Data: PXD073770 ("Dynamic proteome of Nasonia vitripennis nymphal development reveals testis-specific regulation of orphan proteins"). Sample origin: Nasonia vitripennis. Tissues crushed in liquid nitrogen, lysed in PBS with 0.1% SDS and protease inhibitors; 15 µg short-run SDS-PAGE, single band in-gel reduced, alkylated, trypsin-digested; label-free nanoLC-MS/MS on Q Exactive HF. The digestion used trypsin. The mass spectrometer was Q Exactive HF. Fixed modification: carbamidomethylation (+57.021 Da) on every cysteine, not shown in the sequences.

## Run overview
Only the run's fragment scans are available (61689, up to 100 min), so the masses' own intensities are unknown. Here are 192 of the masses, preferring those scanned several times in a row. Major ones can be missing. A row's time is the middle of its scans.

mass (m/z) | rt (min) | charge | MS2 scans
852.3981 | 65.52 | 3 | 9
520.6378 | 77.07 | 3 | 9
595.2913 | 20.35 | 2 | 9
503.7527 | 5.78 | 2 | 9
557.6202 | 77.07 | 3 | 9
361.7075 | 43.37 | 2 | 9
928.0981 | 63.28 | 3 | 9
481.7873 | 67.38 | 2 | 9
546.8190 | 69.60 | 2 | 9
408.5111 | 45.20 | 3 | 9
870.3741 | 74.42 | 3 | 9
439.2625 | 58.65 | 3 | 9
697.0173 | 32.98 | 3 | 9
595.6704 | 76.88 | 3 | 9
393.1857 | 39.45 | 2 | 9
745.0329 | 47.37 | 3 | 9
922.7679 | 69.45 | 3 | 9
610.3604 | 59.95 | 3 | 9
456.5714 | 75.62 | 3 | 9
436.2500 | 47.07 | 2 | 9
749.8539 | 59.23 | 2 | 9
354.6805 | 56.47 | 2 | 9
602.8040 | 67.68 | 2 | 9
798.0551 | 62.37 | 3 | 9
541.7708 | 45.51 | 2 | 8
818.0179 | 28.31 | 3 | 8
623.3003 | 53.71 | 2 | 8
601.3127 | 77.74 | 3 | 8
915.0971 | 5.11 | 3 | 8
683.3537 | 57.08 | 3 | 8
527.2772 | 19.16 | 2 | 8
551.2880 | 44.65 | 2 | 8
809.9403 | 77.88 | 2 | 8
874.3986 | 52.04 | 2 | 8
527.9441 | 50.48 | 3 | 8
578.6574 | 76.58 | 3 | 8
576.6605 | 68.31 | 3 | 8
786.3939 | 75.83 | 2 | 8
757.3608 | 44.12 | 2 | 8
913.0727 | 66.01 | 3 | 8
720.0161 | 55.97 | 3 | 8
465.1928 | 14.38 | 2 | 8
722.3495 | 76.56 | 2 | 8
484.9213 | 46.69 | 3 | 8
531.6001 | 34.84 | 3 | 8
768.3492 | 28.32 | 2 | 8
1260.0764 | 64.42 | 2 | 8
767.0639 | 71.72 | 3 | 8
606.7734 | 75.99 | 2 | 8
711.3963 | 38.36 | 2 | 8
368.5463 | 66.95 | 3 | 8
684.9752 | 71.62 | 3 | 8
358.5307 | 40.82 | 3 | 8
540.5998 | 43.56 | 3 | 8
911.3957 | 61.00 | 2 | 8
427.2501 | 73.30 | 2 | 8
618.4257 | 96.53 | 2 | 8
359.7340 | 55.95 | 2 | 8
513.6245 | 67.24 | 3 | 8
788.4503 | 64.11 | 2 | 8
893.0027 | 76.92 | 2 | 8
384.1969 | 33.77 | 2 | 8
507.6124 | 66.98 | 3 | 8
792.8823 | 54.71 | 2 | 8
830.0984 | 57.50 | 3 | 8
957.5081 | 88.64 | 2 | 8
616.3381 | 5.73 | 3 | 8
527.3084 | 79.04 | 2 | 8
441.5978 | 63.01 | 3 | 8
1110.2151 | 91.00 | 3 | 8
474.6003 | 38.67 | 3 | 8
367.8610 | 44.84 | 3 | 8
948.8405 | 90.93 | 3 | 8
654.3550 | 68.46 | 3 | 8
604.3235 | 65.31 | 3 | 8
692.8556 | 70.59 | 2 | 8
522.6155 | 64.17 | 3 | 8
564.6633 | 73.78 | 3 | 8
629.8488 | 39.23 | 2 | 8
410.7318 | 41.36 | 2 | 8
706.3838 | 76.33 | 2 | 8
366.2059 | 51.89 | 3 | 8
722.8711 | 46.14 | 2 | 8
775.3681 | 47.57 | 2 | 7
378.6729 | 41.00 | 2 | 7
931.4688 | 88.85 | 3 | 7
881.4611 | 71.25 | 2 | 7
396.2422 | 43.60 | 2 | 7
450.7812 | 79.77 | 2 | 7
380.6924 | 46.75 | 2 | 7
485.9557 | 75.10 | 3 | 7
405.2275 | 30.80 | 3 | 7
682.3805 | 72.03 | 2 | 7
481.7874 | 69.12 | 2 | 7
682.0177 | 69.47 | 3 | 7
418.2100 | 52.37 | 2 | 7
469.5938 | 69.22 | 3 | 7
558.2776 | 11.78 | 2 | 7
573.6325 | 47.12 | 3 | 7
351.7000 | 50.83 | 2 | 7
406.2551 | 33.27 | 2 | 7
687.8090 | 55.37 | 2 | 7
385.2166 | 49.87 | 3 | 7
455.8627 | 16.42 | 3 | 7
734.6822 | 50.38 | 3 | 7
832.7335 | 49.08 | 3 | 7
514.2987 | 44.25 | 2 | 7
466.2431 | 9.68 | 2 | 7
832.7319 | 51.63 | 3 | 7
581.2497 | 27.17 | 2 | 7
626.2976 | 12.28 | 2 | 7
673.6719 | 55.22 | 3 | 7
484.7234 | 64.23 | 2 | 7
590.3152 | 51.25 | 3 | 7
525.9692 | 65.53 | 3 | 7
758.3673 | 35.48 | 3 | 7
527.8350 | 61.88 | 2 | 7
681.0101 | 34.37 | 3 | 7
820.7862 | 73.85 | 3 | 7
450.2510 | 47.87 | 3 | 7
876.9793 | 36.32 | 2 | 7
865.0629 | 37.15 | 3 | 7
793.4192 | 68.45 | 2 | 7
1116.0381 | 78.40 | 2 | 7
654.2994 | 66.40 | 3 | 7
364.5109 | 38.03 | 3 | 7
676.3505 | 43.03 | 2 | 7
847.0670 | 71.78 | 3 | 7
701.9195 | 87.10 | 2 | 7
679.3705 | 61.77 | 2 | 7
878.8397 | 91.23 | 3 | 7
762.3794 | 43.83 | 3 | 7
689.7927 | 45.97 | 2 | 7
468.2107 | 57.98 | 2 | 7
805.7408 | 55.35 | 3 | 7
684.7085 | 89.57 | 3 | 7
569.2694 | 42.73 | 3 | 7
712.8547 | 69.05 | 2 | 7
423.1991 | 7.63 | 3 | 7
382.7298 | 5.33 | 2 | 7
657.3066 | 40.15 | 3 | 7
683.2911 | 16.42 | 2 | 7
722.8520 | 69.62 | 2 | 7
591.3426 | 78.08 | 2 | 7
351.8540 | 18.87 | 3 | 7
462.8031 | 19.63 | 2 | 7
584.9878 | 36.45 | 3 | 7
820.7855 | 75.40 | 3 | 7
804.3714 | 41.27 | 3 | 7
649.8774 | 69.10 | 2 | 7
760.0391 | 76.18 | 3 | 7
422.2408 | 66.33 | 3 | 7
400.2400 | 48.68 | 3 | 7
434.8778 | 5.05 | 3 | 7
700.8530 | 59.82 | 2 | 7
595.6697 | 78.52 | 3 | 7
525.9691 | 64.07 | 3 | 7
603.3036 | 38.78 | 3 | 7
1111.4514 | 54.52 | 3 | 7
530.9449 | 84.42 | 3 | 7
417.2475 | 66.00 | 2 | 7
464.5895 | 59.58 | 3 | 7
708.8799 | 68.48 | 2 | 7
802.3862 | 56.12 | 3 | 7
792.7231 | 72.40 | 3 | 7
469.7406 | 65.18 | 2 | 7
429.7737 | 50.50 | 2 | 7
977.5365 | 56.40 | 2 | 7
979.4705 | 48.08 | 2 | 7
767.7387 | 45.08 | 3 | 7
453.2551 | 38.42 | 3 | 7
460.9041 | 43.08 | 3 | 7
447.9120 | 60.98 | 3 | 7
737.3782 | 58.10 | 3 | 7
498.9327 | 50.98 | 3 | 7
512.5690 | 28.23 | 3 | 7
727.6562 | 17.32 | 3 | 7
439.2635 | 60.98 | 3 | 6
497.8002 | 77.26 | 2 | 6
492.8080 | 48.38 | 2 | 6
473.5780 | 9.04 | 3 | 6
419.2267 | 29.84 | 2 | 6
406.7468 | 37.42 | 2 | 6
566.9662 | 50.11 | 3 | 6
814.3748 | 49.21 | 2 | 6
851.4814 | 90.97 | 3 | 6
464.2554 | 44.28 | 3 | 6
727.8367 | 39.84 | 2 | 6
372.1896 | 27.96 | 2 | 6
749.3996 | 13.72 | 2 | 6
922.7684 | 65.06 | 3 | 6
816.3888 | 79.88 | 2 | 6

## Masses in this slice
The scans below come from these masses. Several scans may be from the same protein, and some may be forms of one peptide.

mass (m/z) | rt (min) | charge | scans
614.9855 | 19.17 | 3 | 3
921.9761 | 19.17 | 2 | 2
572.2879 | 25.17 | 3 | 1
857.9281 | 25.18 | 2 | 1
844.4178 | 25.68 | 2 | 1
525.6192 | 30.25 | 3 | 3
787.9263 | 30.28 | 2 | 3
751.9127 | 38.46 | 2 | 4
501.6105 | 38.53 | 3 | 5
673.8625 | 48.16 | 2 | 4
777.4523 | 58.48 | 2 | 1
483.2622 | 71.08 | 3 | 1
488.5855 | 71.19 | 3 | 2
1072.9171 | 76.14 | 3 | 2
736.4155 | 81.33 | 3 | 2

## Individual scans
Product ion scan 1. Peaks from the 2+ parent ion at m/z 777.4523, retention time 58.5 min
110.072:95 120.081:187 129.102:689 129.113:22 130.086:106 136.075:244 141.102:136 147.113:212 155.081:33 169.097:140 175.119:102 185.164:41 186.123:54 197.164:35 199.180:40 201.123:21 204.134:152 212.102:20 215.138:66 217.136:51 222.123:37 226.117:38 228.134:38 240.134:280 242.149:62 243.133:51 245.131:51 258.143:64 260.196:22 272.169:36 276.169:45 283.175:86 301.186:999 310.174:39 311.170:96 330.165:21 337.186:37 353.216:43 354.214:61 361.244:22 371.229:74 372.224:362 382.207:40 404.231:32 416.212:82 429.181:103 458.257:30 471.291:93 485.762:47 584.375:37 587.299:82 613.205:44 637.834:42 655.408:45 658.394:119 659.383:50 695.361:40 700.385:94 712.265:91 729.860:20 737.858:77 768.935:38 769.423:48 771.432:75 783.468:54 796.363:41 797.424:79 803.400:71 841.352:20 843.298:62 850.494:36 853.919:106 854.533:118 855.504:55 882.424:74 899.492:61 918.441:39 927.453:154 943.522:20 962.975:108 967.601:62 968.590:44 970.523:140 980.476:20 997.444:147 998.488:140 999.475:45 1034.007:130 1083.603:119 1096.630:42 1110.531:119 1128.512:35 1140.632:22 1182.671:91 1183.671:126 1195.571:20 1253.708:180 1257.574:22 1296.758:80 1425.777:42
Fragment assignments:
m/z 129.102: y1-H2O
m/z 130.086: y1-NH3
m/z 141.102: int(AP-CO)
m/z 147.113: y1
m/z 155.081: int(PG)
m/z 169.097: int(AP)
m/z 186.123: y2-H2O
m/z 201.123: int(LS)
m/z 204.134: y2
m/z 215.138: int(EL-CO)
m/z 226.117: int(APG)
m/z 240.134: b2-H2O
m/z 243.133: int(EL)
m/z 258.143: b2
m/z 283.175: y3-H2O
m/z 301.186: y3
m/z 330.165: int(ELS)
m/z 353.216: b3-H2O
m/z 354.214: y4-H2O
m/z 371.229: b3
m/z 372.224: y4
m/z 458.257: b4
m/z 471.291: y5
m/z 485.762: b9^2+
m/z 584.375: y6
m/z 587.299: b5
m/z 655.408: y7
m/z 700.385: b6
m/z 768.935: precursor-NH3^2+
m/z 771.432: b7
m/z 783.468: y8
m/z 899.492: b8
m/z 967.601: y10
m/z 970.523: b9
m/z 1083.603: b10
m/z 1096.630: y11
m/z 1182.671: b11
m/z 1183.671: y12
m/z 1253.708: b12
m/z 1296.758: y13
m/z 1425.777: y14
Sequence: KELSEIAQAIVAPGK
Match probability: 99%
Source protein: Fructose-bisphosphate aldolase (100118253, A0A7M7Q3V4)

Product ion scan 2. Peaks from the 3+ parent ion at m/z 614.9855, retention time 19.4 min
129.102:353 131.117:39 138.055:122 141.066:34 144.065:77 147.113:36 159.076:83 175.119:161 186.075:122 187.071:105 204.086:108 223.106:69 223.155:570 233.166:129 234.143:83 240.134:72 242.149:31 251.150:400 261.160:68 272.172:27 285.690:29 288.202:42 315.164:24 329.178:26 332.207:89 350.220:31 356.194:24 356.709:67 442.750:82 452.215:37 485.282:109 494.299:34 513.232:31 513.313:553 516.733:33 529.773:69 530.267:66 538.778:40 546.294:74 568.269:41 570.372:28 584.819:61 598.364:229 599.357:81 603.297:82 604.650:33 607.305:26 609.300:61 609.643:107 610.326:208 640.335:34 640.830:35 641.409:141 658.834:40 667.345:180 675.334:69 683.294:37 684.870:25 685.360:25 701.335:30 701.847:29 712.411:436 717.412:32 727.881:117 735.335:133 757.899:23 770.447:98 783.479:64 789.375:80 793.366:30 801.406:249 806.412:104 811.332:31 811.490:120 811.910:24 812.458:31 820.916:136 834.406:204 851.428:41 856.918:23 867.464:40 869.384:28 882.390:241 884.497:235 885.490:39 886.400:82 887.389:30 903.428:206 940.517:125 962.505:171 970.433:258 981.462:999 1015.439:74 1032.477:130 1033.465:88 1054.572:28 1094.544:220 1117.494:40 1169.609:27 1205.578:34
Fragment assignments:
m/z 129.102: y1-H2O
m/z 147.113: y1
m/z 234.143: b4-H2O^2+
m/z 356.709: b6^2+
m/z 452.215: y7^2+
m/z 485.282: b4
m/z 516.733: y8^2+
m/z 546.294: y4
m/z 570.372: a5
m/z 598.364: b5
m/z 609.300: precursor-NH3^3+
m/z 640.335: b11-H2O^2+
m/z 675.334: y5
m/z 712.411: b6
m/z 783.479: a7
m/z 789.375: y6
m/z 811.490: b7
m/z 886.400: y7-NH3
m/z 903.428: y7
m/z 940.517: b8
m/z 1015.439: y8-NH3
m/z 1032.477: y8
m/z 1054.572: b9
Sequence: RLQSINVENNEENRK
Match probability: 99%
Source protein: Fructose-bisphosphate aldolase (100118253, A0A7M7Q3V4)

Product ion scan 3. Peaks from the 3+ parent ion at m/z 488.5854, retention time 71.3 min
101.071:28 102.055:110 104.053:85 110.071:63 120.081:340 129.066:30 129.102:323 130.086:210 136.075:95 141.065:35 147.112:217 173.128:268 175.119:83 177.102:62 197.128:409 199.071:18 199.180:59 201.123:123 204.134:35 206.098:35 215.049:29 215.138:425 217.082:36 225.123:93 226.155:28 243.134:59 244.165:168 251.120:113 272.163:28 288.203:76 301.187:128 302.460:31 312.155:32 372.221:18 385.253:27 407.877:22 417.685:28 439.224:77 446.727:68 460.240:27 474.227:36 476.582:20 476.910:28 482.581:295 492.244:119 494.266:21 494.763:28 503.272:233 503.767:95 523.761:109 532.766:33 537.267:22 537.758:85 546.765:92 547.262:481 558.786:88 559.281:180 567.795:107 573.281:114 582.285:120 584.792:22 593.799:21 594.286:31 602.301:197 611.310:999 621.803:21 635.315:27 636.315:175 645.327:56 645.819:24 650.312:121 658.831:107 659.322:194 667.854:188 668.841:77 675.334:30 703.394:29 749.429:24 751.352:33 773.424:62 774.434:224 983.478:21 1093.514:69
Fragment assignments: no assignments
Sequence: no confident match

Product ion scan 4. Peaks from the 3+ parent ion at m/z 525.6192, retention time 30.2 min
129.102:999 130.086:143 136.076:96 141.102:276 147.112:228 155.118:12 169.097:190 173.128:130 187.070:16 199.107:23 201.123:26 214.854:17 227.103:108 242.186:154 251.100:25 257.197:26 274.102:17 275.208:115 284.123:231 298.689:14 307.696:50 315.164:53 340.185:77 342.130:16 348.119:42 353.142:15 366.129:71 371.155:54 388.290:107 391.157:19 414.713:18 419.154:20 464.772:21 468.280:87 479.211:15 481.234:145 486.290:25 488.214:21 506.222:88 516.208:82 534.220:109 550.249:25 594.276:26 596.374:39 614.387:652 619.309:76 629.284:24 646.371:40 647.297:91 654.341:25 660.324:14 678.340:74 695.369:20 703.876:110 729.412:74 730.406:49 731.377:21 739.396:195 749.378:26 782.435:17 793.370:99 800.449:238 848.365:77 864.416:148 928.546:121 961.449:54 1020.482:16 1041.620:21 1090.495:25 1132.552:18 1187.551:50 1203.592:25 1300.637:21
Fragment assignments:
m/z 129.102: y1-H2O
m/z 130.086: y1-NH3
m/z 136.076: Y immonium
m/z 141.102: a2
m/z 147.112: y1
m/z 169.097: b2
m/z 187.070: int(AD)
m/z 199.107: int(PE-CO)
m/z 227.103: int(PE)
m/z 242.186: int(LK)
m/z 251.100: int(SY)
m/z 257.197: y2-H2O
m/z 274.102: int(ADS)
m/z 275.208: y2
m/z 284.123: b3
m/z 298.689: y5-H2O^2+
m/z 307.696: y5^2+
m/z 315.164: int(KAD)
m/z 340.185: int(PEL)
m/z 342.130: int(DPE)
m/z 348.119: int(DSY-H2O)
m/z 353.142: b4-H2O
m/z 366.129: int(DSY)
m/z 371.155: b4
m/z 388.290: y3
m/z 414.713: b8-H2O^2+
m/z 464.772: y8^2+
m/z 468.280: int(PELK)
m/z 479.211: int(DSYL)
m/z 481.234: b9^2+
m/z 506.222: a5
m/z 516.208: b5-H2O
m/z 534.220: b5
m/z 594.276: b11^2+
m/z 596.374: y5-H2O
m/z 614.387: y5
m/z 619.309: a6
m/z 629.284: b6-H2O
m/z 646.371: y11^2+
m/z 647.297: b6
m/z 695.369: y12-NH3^2+
m/z 703.876: y12^2+
m/z 729.412: y6
m/z 739.396: y13^2+
m/z 782.435: y7-H2O
m/z 800.449: y7
m/z 928.546: y8
m/z 961.449: b9
m/z 1041.620: y9
m/z 1187.551: b11
m/z 1300.637: b12
Sequence: PADSYLKADPELKK
Match probability: 99%
Source protein: Fructose-bisphosphate aldolase (100118253, A0A7M7Q3V4)

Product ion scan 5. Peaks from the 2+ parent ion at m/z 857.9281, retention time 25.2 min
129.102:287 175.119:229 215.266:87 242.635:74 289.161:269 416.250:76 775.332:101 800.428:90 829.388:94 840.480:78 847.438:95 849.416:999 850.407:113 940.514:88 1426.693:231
Fragment assignments:
m/z 175.119: y1
m/z 289.161: y2
m/z 775.332: y6
m/z 849.416: precursor-NH3^2+
m/z 940.514: b8
m/z 1426.693: b12
Sequence: RLQSINVENNEENR
Match probability: 60%
Source protein: Fructose-bisphosphate aldolase (100118253, A0A7M7Q3V4), if the peptide is right

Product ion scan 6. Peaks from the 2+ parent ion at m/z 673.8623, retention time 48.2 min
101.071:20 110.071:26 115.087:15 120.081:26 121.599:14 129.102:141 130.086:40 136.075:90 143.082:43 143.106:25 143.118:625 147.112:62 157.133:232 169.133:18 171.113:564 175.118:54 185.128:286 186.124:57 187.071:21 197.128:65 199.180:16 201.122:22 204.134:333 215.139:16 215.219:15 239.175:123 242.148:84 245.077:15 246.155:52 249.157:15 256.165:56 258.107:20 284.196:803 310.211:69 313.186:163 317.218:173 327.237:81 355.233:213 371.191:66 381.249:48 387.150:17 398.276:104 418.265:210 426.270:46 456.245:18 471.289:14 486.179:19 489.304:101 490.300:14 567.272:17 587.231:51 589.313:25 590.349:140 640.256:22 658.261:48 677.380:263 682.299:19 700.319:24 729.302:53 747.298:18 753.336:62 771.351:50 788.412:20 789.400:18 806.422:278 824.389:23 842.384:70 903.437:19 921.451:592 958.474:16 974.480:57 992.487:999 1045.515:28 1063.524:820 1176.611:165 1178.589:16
Fragment assignments:
m/z 115.087: int(AA-CO)
m/z 129.102: y1-H2O
m/z 130.086: y1-NH3
m/z 143.082: int(AA)
m/z 143.118: a2
m/z 147.112: y1
m/z 157.133: int(LA-CO)
m/z 171.113: b2
m/z 185.128: int(LA)
m/z 186.124: y2-H2O
m/z 187.071: int(AD)
m/z 197.128: int(TI-H2O)
m/z 204.134: y2
m/z 215.139: int(TI)
m/z 245.077: int(DE)
m/z 256.165: int(LAA)
m/z 258.107: int(AAD)
m/z 284.196: b3
m/z 317.218: y3
m/z 327.237: a4
m/z 355.233: b4
m/z 371.191: int(LAAD)
m/z 387.150: int(AADE)
m/z 398.276: a5
m/z 418.265: y4
m/z 426.270: b5
m/z 471.289: y5-H2O
m/z 489.304: y5
m/z 590.349: y6
m/z 677.380: y7
m/z 788.412: y8-H2O
m/z 789.400: y8-NH3
m/z 806.422: y8
m/z 903.437: y9-H2O
m/z 921.451: y9
m/z 974.480: y10-H2O
m/z 992.487: y10
m/z 1045.515: y11-H2O
m/z 1063.524: y11
m/z 1176.611: y12
Sequence: GILAADESTATIGK
Match probability: 99%
Source protein: Fructose-bisphosphate aldolase (100118253, A0A7M7Q3V4)

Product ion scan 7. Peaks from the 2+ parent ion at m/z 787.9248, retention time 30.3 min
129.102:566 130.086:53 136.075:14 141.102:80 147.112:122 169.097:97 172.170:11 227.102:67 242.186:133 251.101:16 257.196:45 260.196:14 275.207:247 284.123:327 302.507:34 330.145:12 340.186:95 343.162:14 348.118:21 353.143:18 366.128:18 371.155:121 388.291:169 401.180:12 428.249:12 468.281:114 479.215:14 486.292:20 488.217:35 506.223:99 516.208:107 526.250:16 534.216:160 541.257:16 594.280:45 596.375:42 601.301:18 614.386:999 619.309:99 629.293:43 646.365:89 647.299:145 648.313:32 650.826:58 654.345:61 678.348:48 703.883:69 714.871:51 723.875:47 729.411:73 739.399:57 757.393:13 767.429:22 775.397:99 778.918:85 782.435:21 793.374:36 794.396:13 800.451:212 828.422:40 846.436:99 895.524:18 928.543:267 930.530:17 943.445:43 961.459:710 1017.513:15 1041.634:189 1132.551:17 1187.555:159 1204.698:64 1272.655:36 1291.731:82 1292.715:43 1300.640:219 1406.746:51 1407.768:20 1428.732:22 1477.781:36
The same neutral mass as scan 4, at another charge and at about the same time. The peaks in common include that scan's y5, y6, y7, y8, y9, y11^2+, y12^2+ and y13^2+.
Fragment assignments:
m/z 129.102: y1-H2O
m/z 130.086: y1-NH3
m/z 136.075: Y immonium
m/z 141.102: a2
m/z 147.112: y1
m/z 169.097: b2
m/z 227.102: int(PE)
m/z 242.186: int(LK)
m/z 251.101: int(SY)
m/z 257.196: y2-H2O
m/z 275.207: y2
m/z 284.123: b3
m/z 340.186: int(PEL)
m/z 343.162: a4
m/z 348.118: int(DSY-H2O)
m/z 353.143: b4-H2O
m/z 366.128: int(DSY)
m/z 371.155: b4
m/z 388.291: y3
m/z 428.249: int(LKAD)
m/z 468.281: int(PELK)
m/z 479.215: int(DSYL)
m/z 506.223: a5
m/z 516.208: b5-H2O
m/z 534.216: b5
m/z 594.280: b11^2+
m/z 596.375: y5-H2O
m/z 614.386: y5
m/z 619.309: a6
m/z 629.293: b6-H2O
m/z 646.365: y11^2+
m/z 647.299: b6
m/z 650.826: b12^2+
m/z 703.883: y12^2+
m/z 714.871: b13^2+
m/z 729.411: y6
m/z 739.399: y13^2+
m/z 757.393: b7-H2O
m/z 775.397: b7
m/z 778.918: precursor-H2O^2+
m/z 782.435: y7-H2O
m/z 800.451: y7
m/z 828.422: b8-H2O
m/z 846.436: b8
m/z 928.543: y8
m/z 943.445: b9-H2O
m/z 961.459: b9
m/z 1041.634: y9
m/z 1187.555: b11
m/z 1204.698: y10
m/z 1291.731: y11
m/z 1300.640: b12
m/z 1406.746: y12
m/z 1428.732: b13
m/z 1477.781: y13
Sequence: PADSYLKADPELKK
Match probability: 99%
Source protein: Fructose-bisphosphate aldolase (100118253, A0A7M7Q3V4)

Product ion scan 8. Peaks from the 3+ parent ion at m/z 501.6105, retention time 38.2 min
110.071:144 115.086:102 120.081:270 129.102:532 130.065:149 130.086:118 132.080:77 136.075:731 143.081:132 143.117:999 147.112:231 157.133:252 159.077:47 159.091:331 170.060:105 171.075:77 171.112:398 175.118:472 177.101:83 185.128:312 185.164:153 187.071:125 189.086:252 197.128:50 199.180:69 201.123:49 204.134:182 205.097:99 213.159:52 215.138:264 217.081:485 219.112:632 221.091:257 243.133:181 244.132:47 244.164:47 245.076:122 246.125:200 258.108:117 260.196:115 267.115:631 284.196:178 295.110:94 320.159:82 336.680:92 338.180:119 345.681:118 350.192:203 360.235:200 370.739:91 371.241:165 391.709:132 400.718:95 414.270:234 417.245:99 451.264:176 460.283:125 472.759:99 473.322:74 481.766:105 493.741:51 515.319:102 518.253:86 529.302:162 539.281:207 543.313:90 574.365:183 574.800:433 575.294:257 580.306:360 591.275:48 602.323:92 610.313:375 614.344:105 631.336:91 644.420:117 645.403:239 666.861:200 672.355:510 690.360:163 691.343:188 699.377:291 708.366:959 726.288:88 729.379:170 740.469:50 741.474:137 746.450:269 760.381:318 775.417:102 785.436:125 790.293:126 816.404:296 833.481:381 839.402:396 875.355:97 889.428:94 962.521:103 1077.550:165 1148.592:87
Against scan 6, the neutral mass is about 156.10 Da heavier. Recurring here: that scan's b2 and b3. Moved by the same mass: that scan's y2 to 360.235 (y3 here), y3 to 473.322 (y4 here), y4 to 574.365 (y5 here), y5 to 645.403 (y6 here), y6 to 746.450 (y7 here).
Fragment assignments:
m/z 143.117: a2
m/z 171.112: b2
m/z 175.118: y1
m/z 258.108: int(AAD)
m/z 284.196: b3
m/z 360.235: y3
m/z 417.245: y8^2+
m/z 472.759: y9-H2O^2+
m/z 473.322: y4
m/z 481.766: y9^2+
m/z 539.281: y10^2+
m/z 574.365: y5
m/z 574.800: y11^2+
m/z 610.313: y12^2+
m/z 645.403: y6
m/z 666.861: y13^2+
m/z 746.450: y7
m/z 833.481: y8
m/z 962.521: y9
m/z 1077.550: y10
m/z 1148.592: y11
Sequence: GILAADESTATIGKR
Match probability: 99%
Source protein: Fructose-bisphosphate aldolase (100118253, A0A7M7Q3V4)

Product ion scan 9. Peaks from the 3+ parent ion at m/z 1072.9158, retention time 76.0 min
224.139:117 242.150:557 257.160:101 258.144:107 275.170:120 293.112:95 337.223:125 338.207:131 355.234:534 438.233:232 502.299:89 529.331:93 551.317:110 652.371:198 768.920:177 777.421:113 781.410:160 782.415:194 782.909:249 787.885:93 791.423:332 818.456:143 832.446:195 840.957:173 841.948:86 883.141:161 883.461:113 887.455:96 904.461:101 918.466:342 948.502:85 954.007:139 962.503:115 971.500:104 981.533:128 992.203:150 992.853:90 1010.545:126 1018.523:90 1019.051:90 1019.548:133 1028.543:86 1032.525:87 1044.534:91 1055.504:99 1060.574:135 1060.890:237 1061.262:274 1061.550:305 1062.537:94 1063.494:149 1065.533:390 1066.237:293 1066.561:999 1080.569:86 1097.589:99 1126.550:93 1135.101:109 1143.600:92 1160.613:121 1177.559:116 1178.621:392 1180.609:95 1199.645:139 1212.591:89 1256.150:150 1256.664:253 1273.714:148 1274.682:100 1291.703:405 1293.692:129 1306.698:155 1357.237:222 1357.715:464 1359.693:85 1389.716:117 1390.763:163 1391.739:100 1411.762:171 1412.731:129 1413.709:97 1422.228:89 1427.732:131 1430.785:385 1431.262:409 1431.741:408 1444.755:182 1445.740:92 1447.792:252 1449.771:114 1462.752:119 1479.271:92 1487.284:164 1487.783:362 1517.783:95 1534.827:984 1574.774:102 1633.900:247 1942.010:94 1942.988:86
Fragment assignments:
m/z 224.139: b2-H2O
m/z 242.150: b2
m/z 257.160: y2-H2O
m/z 258.144: y2-NH3
m/z 275.170: y2
m/z 337.223: b3-H2O
m/z 338.207: b3-NH3
m/z 355.234: b3
m/z 438.233: y3
m/z 502.299: b4
m/z 551.317: y4
m/z 652.371: y5
m/z 781.410: y6
m/z 782.415: b14-H2O^2+
m/z 782.909: b14-NH3^2+
m/z 791.423: b14^2+
m/z 832.446: b15-NH3^2+
m/z 840.957: b15^2+
m/z 904.461: b17-NH3^2+
m/z 918.466: y7
m/z 954.007: b18-NH3^2+
m/z 962.503: b18^2+
m/z 971.500: y17^2+
m/z 1010.545: b19-NH3^2+
m/z 1019.051: b19^2+
m/z 1019.548: y18-NH3^2+
m/z 1044.534: b9-NH3
m/z 1061.550: b9
m/z 1065.533: y8
m/z 1066.237: precursor-H2O^3+
m/z 1066.561: precursor-NH3^3+
m/z 1135.101: y20^2+
m/z 1143.600: b10-NH3
m/z 1160.613: b10
m/z 1178.621: y9
m/z 1256.150: y22^2+
m/z 1273.714: b11
m/z 1274.682: y10-NH3
m/z 1291.703: y10
m/z 1306.698: y23^2+
m/z 1357.237: y24^2+
m/z 1390.763: y11
m/z 1422.228: y25-NH3^2+
m/z 1427.732: b13-NH3
m/z 1430.785: y12-NH3
m/z 1444.755: b13
m/z 1447.792: y12
m/z 1487.284: y26^2+
m/z 1487.783: y26^2+ M+1
m/z 1517.783: y13-NH3
m/z 1534.827: y13
m/z 1633.900: y14
m/z 1942.010: y17
Sequence: QLLFTTNKDVIGNHVSGVILFHETLYQK with an M+2 precursor
Match probability: 98%
Source protein: Fructose-bisphosphate aldolase (100118253, A0A7M7Q3V4)

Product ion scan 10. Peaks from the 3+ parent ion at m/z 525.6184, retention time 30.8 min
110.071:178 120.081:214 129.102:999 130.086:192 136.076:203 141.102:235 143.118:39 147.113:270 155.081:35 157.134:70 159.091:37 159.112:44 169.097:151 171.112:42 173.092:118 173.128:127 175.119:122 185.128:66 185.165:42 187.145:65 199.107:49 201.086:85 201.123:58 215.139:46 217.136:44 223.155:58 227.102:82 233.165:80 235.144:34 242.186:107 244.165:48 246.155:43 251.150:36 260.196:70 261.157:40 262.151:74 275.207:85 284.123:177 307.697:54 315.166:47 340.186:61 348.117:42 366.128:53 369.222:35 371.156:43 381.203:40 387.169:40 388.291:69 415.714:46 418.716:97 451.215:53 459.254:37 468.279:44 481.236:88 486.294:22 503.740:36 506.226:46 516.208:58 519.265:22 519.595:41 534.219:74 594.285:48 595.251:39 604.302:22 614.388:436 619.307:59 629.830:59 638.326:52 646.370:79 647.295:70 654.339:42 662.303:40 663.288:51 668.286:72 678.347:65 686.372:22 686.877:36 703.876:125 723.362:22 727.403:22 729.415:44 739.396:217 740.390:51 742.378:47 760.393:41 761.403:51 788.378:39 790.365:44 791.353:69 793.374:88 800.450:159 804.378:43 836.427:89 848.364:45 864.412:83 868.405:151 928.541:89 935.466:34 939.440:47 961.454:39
The same neutral mass as scan 7, in a different charge state and at about the same time. The peaks in common include scan 7's y3, y5, y6, y7, y8, y11^2+, y12^2+ and y13^2+.
Fragment assignments:
m/z 129.102: y1-H2O
m/z 130.086: y1-NH3
m/z 136.076: Y immonium
m/z 141.102: a2
m/z 147.113: y1
m/z 169.097: b2
m/z 275.207: y2
m/z 284.123: b3
m/z 307.697: y5^2+
m/z 315.166: int(KAD)
m/z 340.186: int(PEL)
m/z 348.117: int(DSY-H2O)
m/z 366.128: int(DSY)
m/z 371.156: b4
m/z 388.291: y3
m/z 468.279: int(PELK)
m/z 481.236: b9^2+
m/z 506.226: a5
m/z 516.208: b5-H2O
m/z 534.219: b5
m/z 594.285: b11^2+
m/z 614.388: y5
m/z 619.307: a6
m/z 646.370: y11^2+
m/z 647.295: b6
m/z 703.876: y12^2+
m/z 729.415: y6
m/z 739.396: y13^2+
m/z 800.450: y7
m/z 928.541: y8
m/z 961.454: b9
Sequence: PADSYLKADPELKK
Match probability: 99%
Source protein: Fructose-bisphosphate aldolase (100118253, A0A7M7Q3V4)

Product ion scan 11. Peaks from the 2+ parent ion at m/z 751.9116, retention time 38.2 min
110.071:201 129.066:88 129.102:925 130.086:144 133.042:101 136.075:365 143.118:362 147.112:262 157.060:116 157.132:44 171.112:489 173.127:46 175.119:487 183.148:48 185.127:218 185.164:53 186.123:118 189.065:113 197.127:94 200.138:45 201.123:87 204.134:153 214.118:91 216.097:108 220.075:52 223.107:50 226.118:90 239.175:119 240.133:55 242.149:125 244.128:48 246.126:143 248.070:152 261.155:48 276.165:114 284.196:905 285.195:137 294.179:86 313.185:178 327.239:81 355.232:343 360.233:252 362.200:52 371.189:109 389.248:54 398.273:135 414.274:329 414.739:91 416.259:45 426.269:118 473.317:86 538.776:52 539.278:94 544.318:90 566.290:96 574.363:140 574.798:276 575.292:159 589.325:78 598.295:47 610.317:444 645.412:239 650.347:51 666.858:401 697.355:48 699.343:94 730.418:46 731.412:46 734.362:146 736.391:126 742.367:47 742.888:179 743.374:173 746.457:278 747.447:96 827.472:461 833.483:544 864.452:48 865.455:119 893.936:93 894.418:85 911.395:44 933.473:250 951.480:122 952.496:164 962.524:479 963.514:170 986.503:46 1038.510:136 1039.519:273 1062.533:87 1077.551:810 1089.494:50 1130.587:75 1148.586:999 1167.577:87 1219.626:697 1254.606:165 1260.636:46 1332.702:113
Same neutral mass as scan 8, in a different charge state and at about the same time. The peaks in common include scan 8's y8, y9, y10, y10^2+, y11, y11^2+, y12^2+ and y13^2+.
Fragment assignments:
m/z 143.118: a2
m/z 157.132: int(LA-CO)
m/z 171.112: b2
m/z 175.119: y1
m/z 185.127: int(LA)
m/z 186.123: int(GK)
m/z 284.196: b3
m/z 327.239: a4
m/z 355.232: b4
m/z 360.233: y3
m/z 371.189: int(LAAD)
m/z 398.273: a5
m/z 426.269: b5
m/z 473.317: y4
m/z 539.278: y10^2+
m/z 566.290: y11-NH3^2+
m/z 574.363: y5
m/z 574.798: y11^2+
m/z 610.317: y12^2+
m/z 666.858: y13^2+
m/z 746.457: y7
m/z 833.483: y8
m/z 962.524: y9
m/z 1077.551: y10
m/z 1130.587: y11-H2O
m/z 1148.586: y11
m/z 1219.626: y12
m/z 1332.702: y13
Sequence: GILAADESTATIGKR
Match probability: 99%
Source protein: Fructose-bisphosphate aldolase (100118253, A0A7M7Q3V4)

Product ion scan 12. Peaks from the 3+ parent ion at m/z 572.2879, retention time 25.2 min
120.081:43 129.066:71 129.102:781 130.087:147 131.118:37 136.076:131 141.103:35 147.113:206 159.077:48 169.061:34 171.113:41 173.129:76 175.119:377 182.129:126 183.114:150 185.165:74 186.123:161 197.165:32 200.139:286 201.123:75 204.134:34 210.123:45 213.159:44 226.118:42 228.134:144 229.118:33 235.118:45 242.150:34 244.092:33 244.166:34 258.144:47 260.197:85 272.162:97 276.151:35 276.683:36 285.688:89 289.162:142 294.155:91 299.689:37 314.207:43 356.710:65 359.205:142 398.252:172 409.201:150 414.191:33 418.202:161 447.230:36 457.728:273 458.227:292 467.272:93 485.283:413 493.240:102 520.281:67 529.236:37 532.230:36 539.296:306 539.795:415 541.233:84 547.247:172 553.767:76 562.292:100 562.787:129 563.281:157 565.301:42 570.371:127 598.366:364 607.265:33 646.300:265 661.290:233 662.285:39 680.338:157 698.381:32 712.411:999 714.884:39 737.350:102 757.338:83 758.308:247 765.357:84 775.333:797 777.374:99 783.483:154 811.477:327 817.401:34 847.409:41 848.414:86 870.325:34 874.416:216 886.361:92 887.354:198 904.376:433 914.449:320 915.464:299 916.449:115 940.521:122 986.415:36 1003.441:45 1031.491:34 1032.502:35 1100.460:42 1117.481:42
Relative to scan 2, the neutral mass is about 128.09 Da lighter. Shared peaks include scan 2's b4, b5, b6, b6^2+, b7 and b8. Moved by the same mass: scan 2's y4 to 418.202 (y3 here), y5 to 547.247 (y4 here), y6 to 661.290 (y5 here), y7 to 775.333 (y6 here), y8 to 904.376 (y7 here).
Fragment assignments:
m/z 173.129: int(SI-CO)
m/z 175.119: y1
m/z 183.114: int(SI-H2O)
m/z 200.139: int(IN-CO)
m/z 201.123: int(SI)
m/z 228.134: int(IN)
m/z 229.118: int(VE)
m/z 242.150: int(LQ)
m/z 244.092: int(EN)
m/z 289.162: y2
m/z 299.689: b5^2+
m/z 356.710: b6^2+
m/z 398.252: b3
m/z 418.202: y3
m/z 467.272: b4-H2O
m/z 485.283: b4
m/z 529.236: y4-H2O
m/z 547.247: y4
m/z 570.371: a5
m/z 598.366: b5
m/z 661.290: y5
m/z 712.411: b6
m/z 758.308: y6-NH3
m/z 775.333: y6
m/z 783.483: a7
m/z 811.477: b7
m/z 886.361: y7-H2O
m/z 887.354: y7-NH3
m/z 904.376: y7
m/z 940.521: b8
m/z 986.415: y8-NH3
m/z 1003.441: y8
m/z 1100.460: y9-NH3
m/z 1117.481: y9
Sequence: RLQSINVENNEENR
Match probability: 99%
Source protein: Fructose-bisphosphate aldolase (100118253, A0A7M7Q3V4)

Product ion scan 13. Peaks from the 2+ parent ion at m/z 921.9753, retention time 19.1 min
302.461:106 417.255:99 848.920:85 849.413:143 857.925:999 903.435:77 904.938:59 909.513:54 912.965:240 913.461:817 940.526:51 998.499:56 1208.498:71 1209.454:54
Compared with scan 12, this peptide measures about 128.09 Da heavier. The peaks in common include scan 12's b8. Shifted by that mass: scan 12's y2 to 417.255 (y3 here), y6 to 903.435 (y7 here).
Fragment assignments:
m/z 417.255: y3
m/z 848.920: b14^2+
m/z 903.435: y7
m/z 912.965: precursor-H2O^2+
m/z 913.461: precursor-NH3^2+
m/z 940.526: b8
Sequence: RLQSINVENNEENRK
Match probability: 60%
Source protein: Fructose-bisphosphate aldolase (100118253, A0A7M7Q3V4), if the peptide is right

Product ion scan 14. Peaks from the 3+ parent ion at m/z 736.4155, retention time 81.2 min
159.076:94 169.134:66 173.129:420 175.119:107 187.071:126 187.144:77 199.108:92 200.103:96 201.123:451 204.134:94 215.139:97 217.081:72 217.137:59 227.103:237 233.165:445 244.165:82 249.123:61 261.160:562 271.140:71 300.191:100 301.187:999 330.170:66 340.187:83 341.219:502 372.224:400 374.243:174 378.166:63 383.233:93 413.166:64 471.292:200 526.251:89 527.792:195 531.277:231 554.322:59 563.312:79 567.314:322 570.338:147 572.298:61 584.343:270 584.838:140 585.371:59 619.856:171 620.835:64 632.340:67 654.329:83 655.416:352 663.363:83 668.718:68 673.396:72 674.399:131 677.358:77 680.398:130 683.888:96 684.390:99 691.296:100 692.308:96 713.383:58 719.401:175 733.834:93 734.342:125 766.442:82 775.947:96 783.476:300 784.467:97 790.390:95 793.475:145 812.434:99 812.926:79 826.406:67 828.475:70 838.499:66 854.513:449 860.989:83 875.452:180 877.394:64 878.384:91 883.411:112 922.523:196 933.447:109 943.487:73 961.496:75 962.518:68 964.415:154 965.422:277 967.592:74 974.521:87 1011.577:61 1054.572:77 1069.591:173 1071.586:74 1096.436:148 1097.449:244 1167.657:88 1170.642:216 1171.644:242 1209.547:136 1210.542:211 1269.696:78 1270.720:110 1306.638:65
Relative to scan 1, this peptide measures about 653.33 Da heavier. The peaks in common include scan 1's y2, y3, y4, y5, y7, y8 and y10. Moved by the same mass, divided by the ion's charge: scan 1's b9^2+ to 812.434 (b15^2+ here).
Fragment assignments:
m/z 159.076: a2
m/z 187.071: b2
m/z 204.134: y2
m/z 271.140: int(AQA)
m/z 301.187: y3
m/z 340.187: int(PEL)
m/z 372.224: y4
m/z 413.166: b4
m/z 471.292: y5
m/z 526.251: b5
m/z 655.416: y7
m/z 677.358: b12^2+
m/z 766.442: y8-NH3
m/z 783.476: y8
m/z 812.434: b15^2+
m/z 854.513: y9
m/z 967.592: y10
Sequence: ADPELKKELSEIAQAIVAPGK
Match probability: 99%
Source protein: Fructose-bisphosphate aldolase (100118253, A0A7M7Q3V4)

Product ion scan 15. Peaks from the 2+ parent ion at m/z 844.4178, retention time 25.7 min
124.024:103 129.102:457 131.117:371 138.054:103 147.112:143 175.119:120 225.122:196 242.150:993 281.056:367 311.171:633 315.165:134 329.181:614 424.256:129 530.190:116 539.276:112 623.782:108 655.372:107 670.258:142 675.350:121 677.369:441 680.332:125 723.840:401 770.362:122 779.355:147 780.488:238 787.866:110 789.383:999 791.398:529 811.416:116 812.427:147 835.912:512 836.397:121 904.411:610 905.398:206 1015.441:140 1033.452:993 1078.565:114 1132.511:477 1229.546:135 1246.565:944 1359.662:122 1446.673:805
Compared with scan 2, this peptide measures about 155.11 Da lighter. The peaks in common include scan 2's y1, y5 and y6.
Fragment assignments:
m/z 129.102: y1-H2O
m/z 147.112: y1
m/z 225.122: b2-NH3
m/z 242.150: b2
m/z 311.171: b3-H2O
m/z 315.165: int(SIN)
m/z 329.181: b3
m/z 424.256: b4-H2O
m/z 539.276: b5-NH3
m/z 623.782: y10^2+
m/z 655.372: b6
m/z 675.350: y5
m/z 680.332: y11^2+
m/z 723.840: y12^2+
m/z 779.355: y13-NH3^2+
m/z 787.866: y13^2+
m/z 789.383: y6
m/z 835.912: precursor-NH3^2+
m/z 904.411: y7
m/z 1015.441: y8-H2O
m/z 1033.452: y8
m/z 1132.511: y9
m/z 1229.546: y10-NH3
m/z 1246.565: y10
m/z 1359.662: y11
m/z 1446.673: y12
Sequence: LQSINVEN(deam)NEENRK
Match probability: 95%
Source protein: Fructose-bisphosphate aldolase (100118253, A0A7M7Q3V4)

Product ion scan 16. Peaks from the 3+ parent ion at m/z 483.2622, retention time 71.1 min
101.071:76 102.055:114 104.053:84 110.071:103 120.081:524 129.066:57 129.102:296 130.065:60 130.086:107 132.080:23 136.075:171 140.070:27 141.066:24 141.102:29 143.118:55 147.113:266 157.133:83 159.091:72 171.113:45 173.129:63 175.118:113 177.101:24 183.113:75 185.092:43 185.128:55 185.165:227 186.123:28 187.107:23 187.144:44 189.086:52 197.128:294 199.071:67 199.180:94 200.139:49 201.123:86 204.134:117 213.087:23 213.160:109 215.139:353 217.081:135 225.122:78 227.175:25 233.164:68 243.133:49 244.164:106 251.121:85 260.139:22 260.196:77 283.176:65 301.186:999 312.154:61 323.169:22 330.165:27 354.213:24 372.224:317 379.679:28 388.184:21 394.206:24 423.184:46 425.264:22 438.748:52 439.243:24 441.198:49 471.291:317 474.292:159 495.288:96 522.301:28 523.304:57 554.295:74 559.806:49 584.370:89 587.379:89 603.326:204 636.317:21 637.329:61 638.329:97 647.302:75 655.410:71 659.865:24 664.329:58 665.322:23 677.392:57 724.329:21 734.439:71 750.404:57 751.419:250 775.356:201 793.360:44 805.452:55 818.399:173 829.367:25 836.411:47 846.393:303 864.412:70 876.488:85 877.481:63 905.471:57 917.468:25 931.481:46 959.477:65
Fragment assignments: no assignments
Sequence: unknown

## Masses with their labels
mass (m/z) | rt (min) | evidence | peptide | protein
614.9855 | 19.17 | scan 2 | RLQSINVENNEENRK | Fructose-bisphosphate aldolase (A0A7M7Q3V4)
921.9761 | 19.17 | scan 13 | RLQSINVENNEENRK (uncertain) | Fructose-bisphosphate aldolase (A0A7M7Q3V4), if the peptide is right
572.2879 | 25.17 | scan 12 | RLQSINVENNEENR | Fructose-bisphosphate aldolase (A0A7M7Q3V4)
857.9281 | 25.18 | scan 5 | RLQSINVENNEENR (uncertain) | Fructose-bisphosphate aldolase (A0A7M7Q3V4), if the peptide is right
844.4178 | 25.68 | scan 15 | LQSINVEN(deam)NEENRK | Fructose-bisphosphate aldolase (A0A7M7Q3V4)
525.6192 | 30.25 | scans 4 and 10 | PADSYLKADPELKK | Fructose-bisphosphate aldolase (A0A7M7Q3V4)
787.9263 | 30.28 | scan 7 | PADSYLKADPELKK | Fructose-bisphosphate aldolase (A0A7M7Q3V4)
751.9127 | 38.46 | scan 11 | GILAADESTATIGKR | Fructose-bisphosphate aldolase (A0A7M7Q3V4)
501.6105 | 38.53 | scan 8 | GILAADESTATIGKR | Fructose-bisphosphate aldolase (A0A7M7Q3V4)
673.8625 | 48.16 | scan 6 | GILAADESTATIGK | Fructose-bisphosphate aldolase (A0A7M7Q3V4)
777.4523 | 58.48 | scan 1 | KELSEIAQAIVAPGK | Fructose-bisphosphate aldolase (A0A7M7Q3V4)
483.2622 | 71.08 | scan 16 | unknown | -
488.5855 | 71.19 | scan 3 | unknown | -
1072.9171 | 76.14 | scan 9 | QLLFTTNKDVIGNHVSGVILFHETLYQK with an M+2 precursor | Fructose-bisphosphate aldolase (A0A7M7Q3V4)
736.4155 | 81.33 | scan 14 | ADPELKKELSEIAQAIVAPGK | Fructose-bisphosphate aldolase (A0A7M7Q3V4)

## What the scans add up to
- Scans 1, 2, 4, 6, 7, 8, 9, 10, 11, 12, 14 and 15: 9 peptides of Fructose-bisphosphate aldolase (100118253, A0A7M7Q3V4). These scans cover residues 2-58 and 62-89 of its 366 residues. Scans 5 and 13 may belong here too.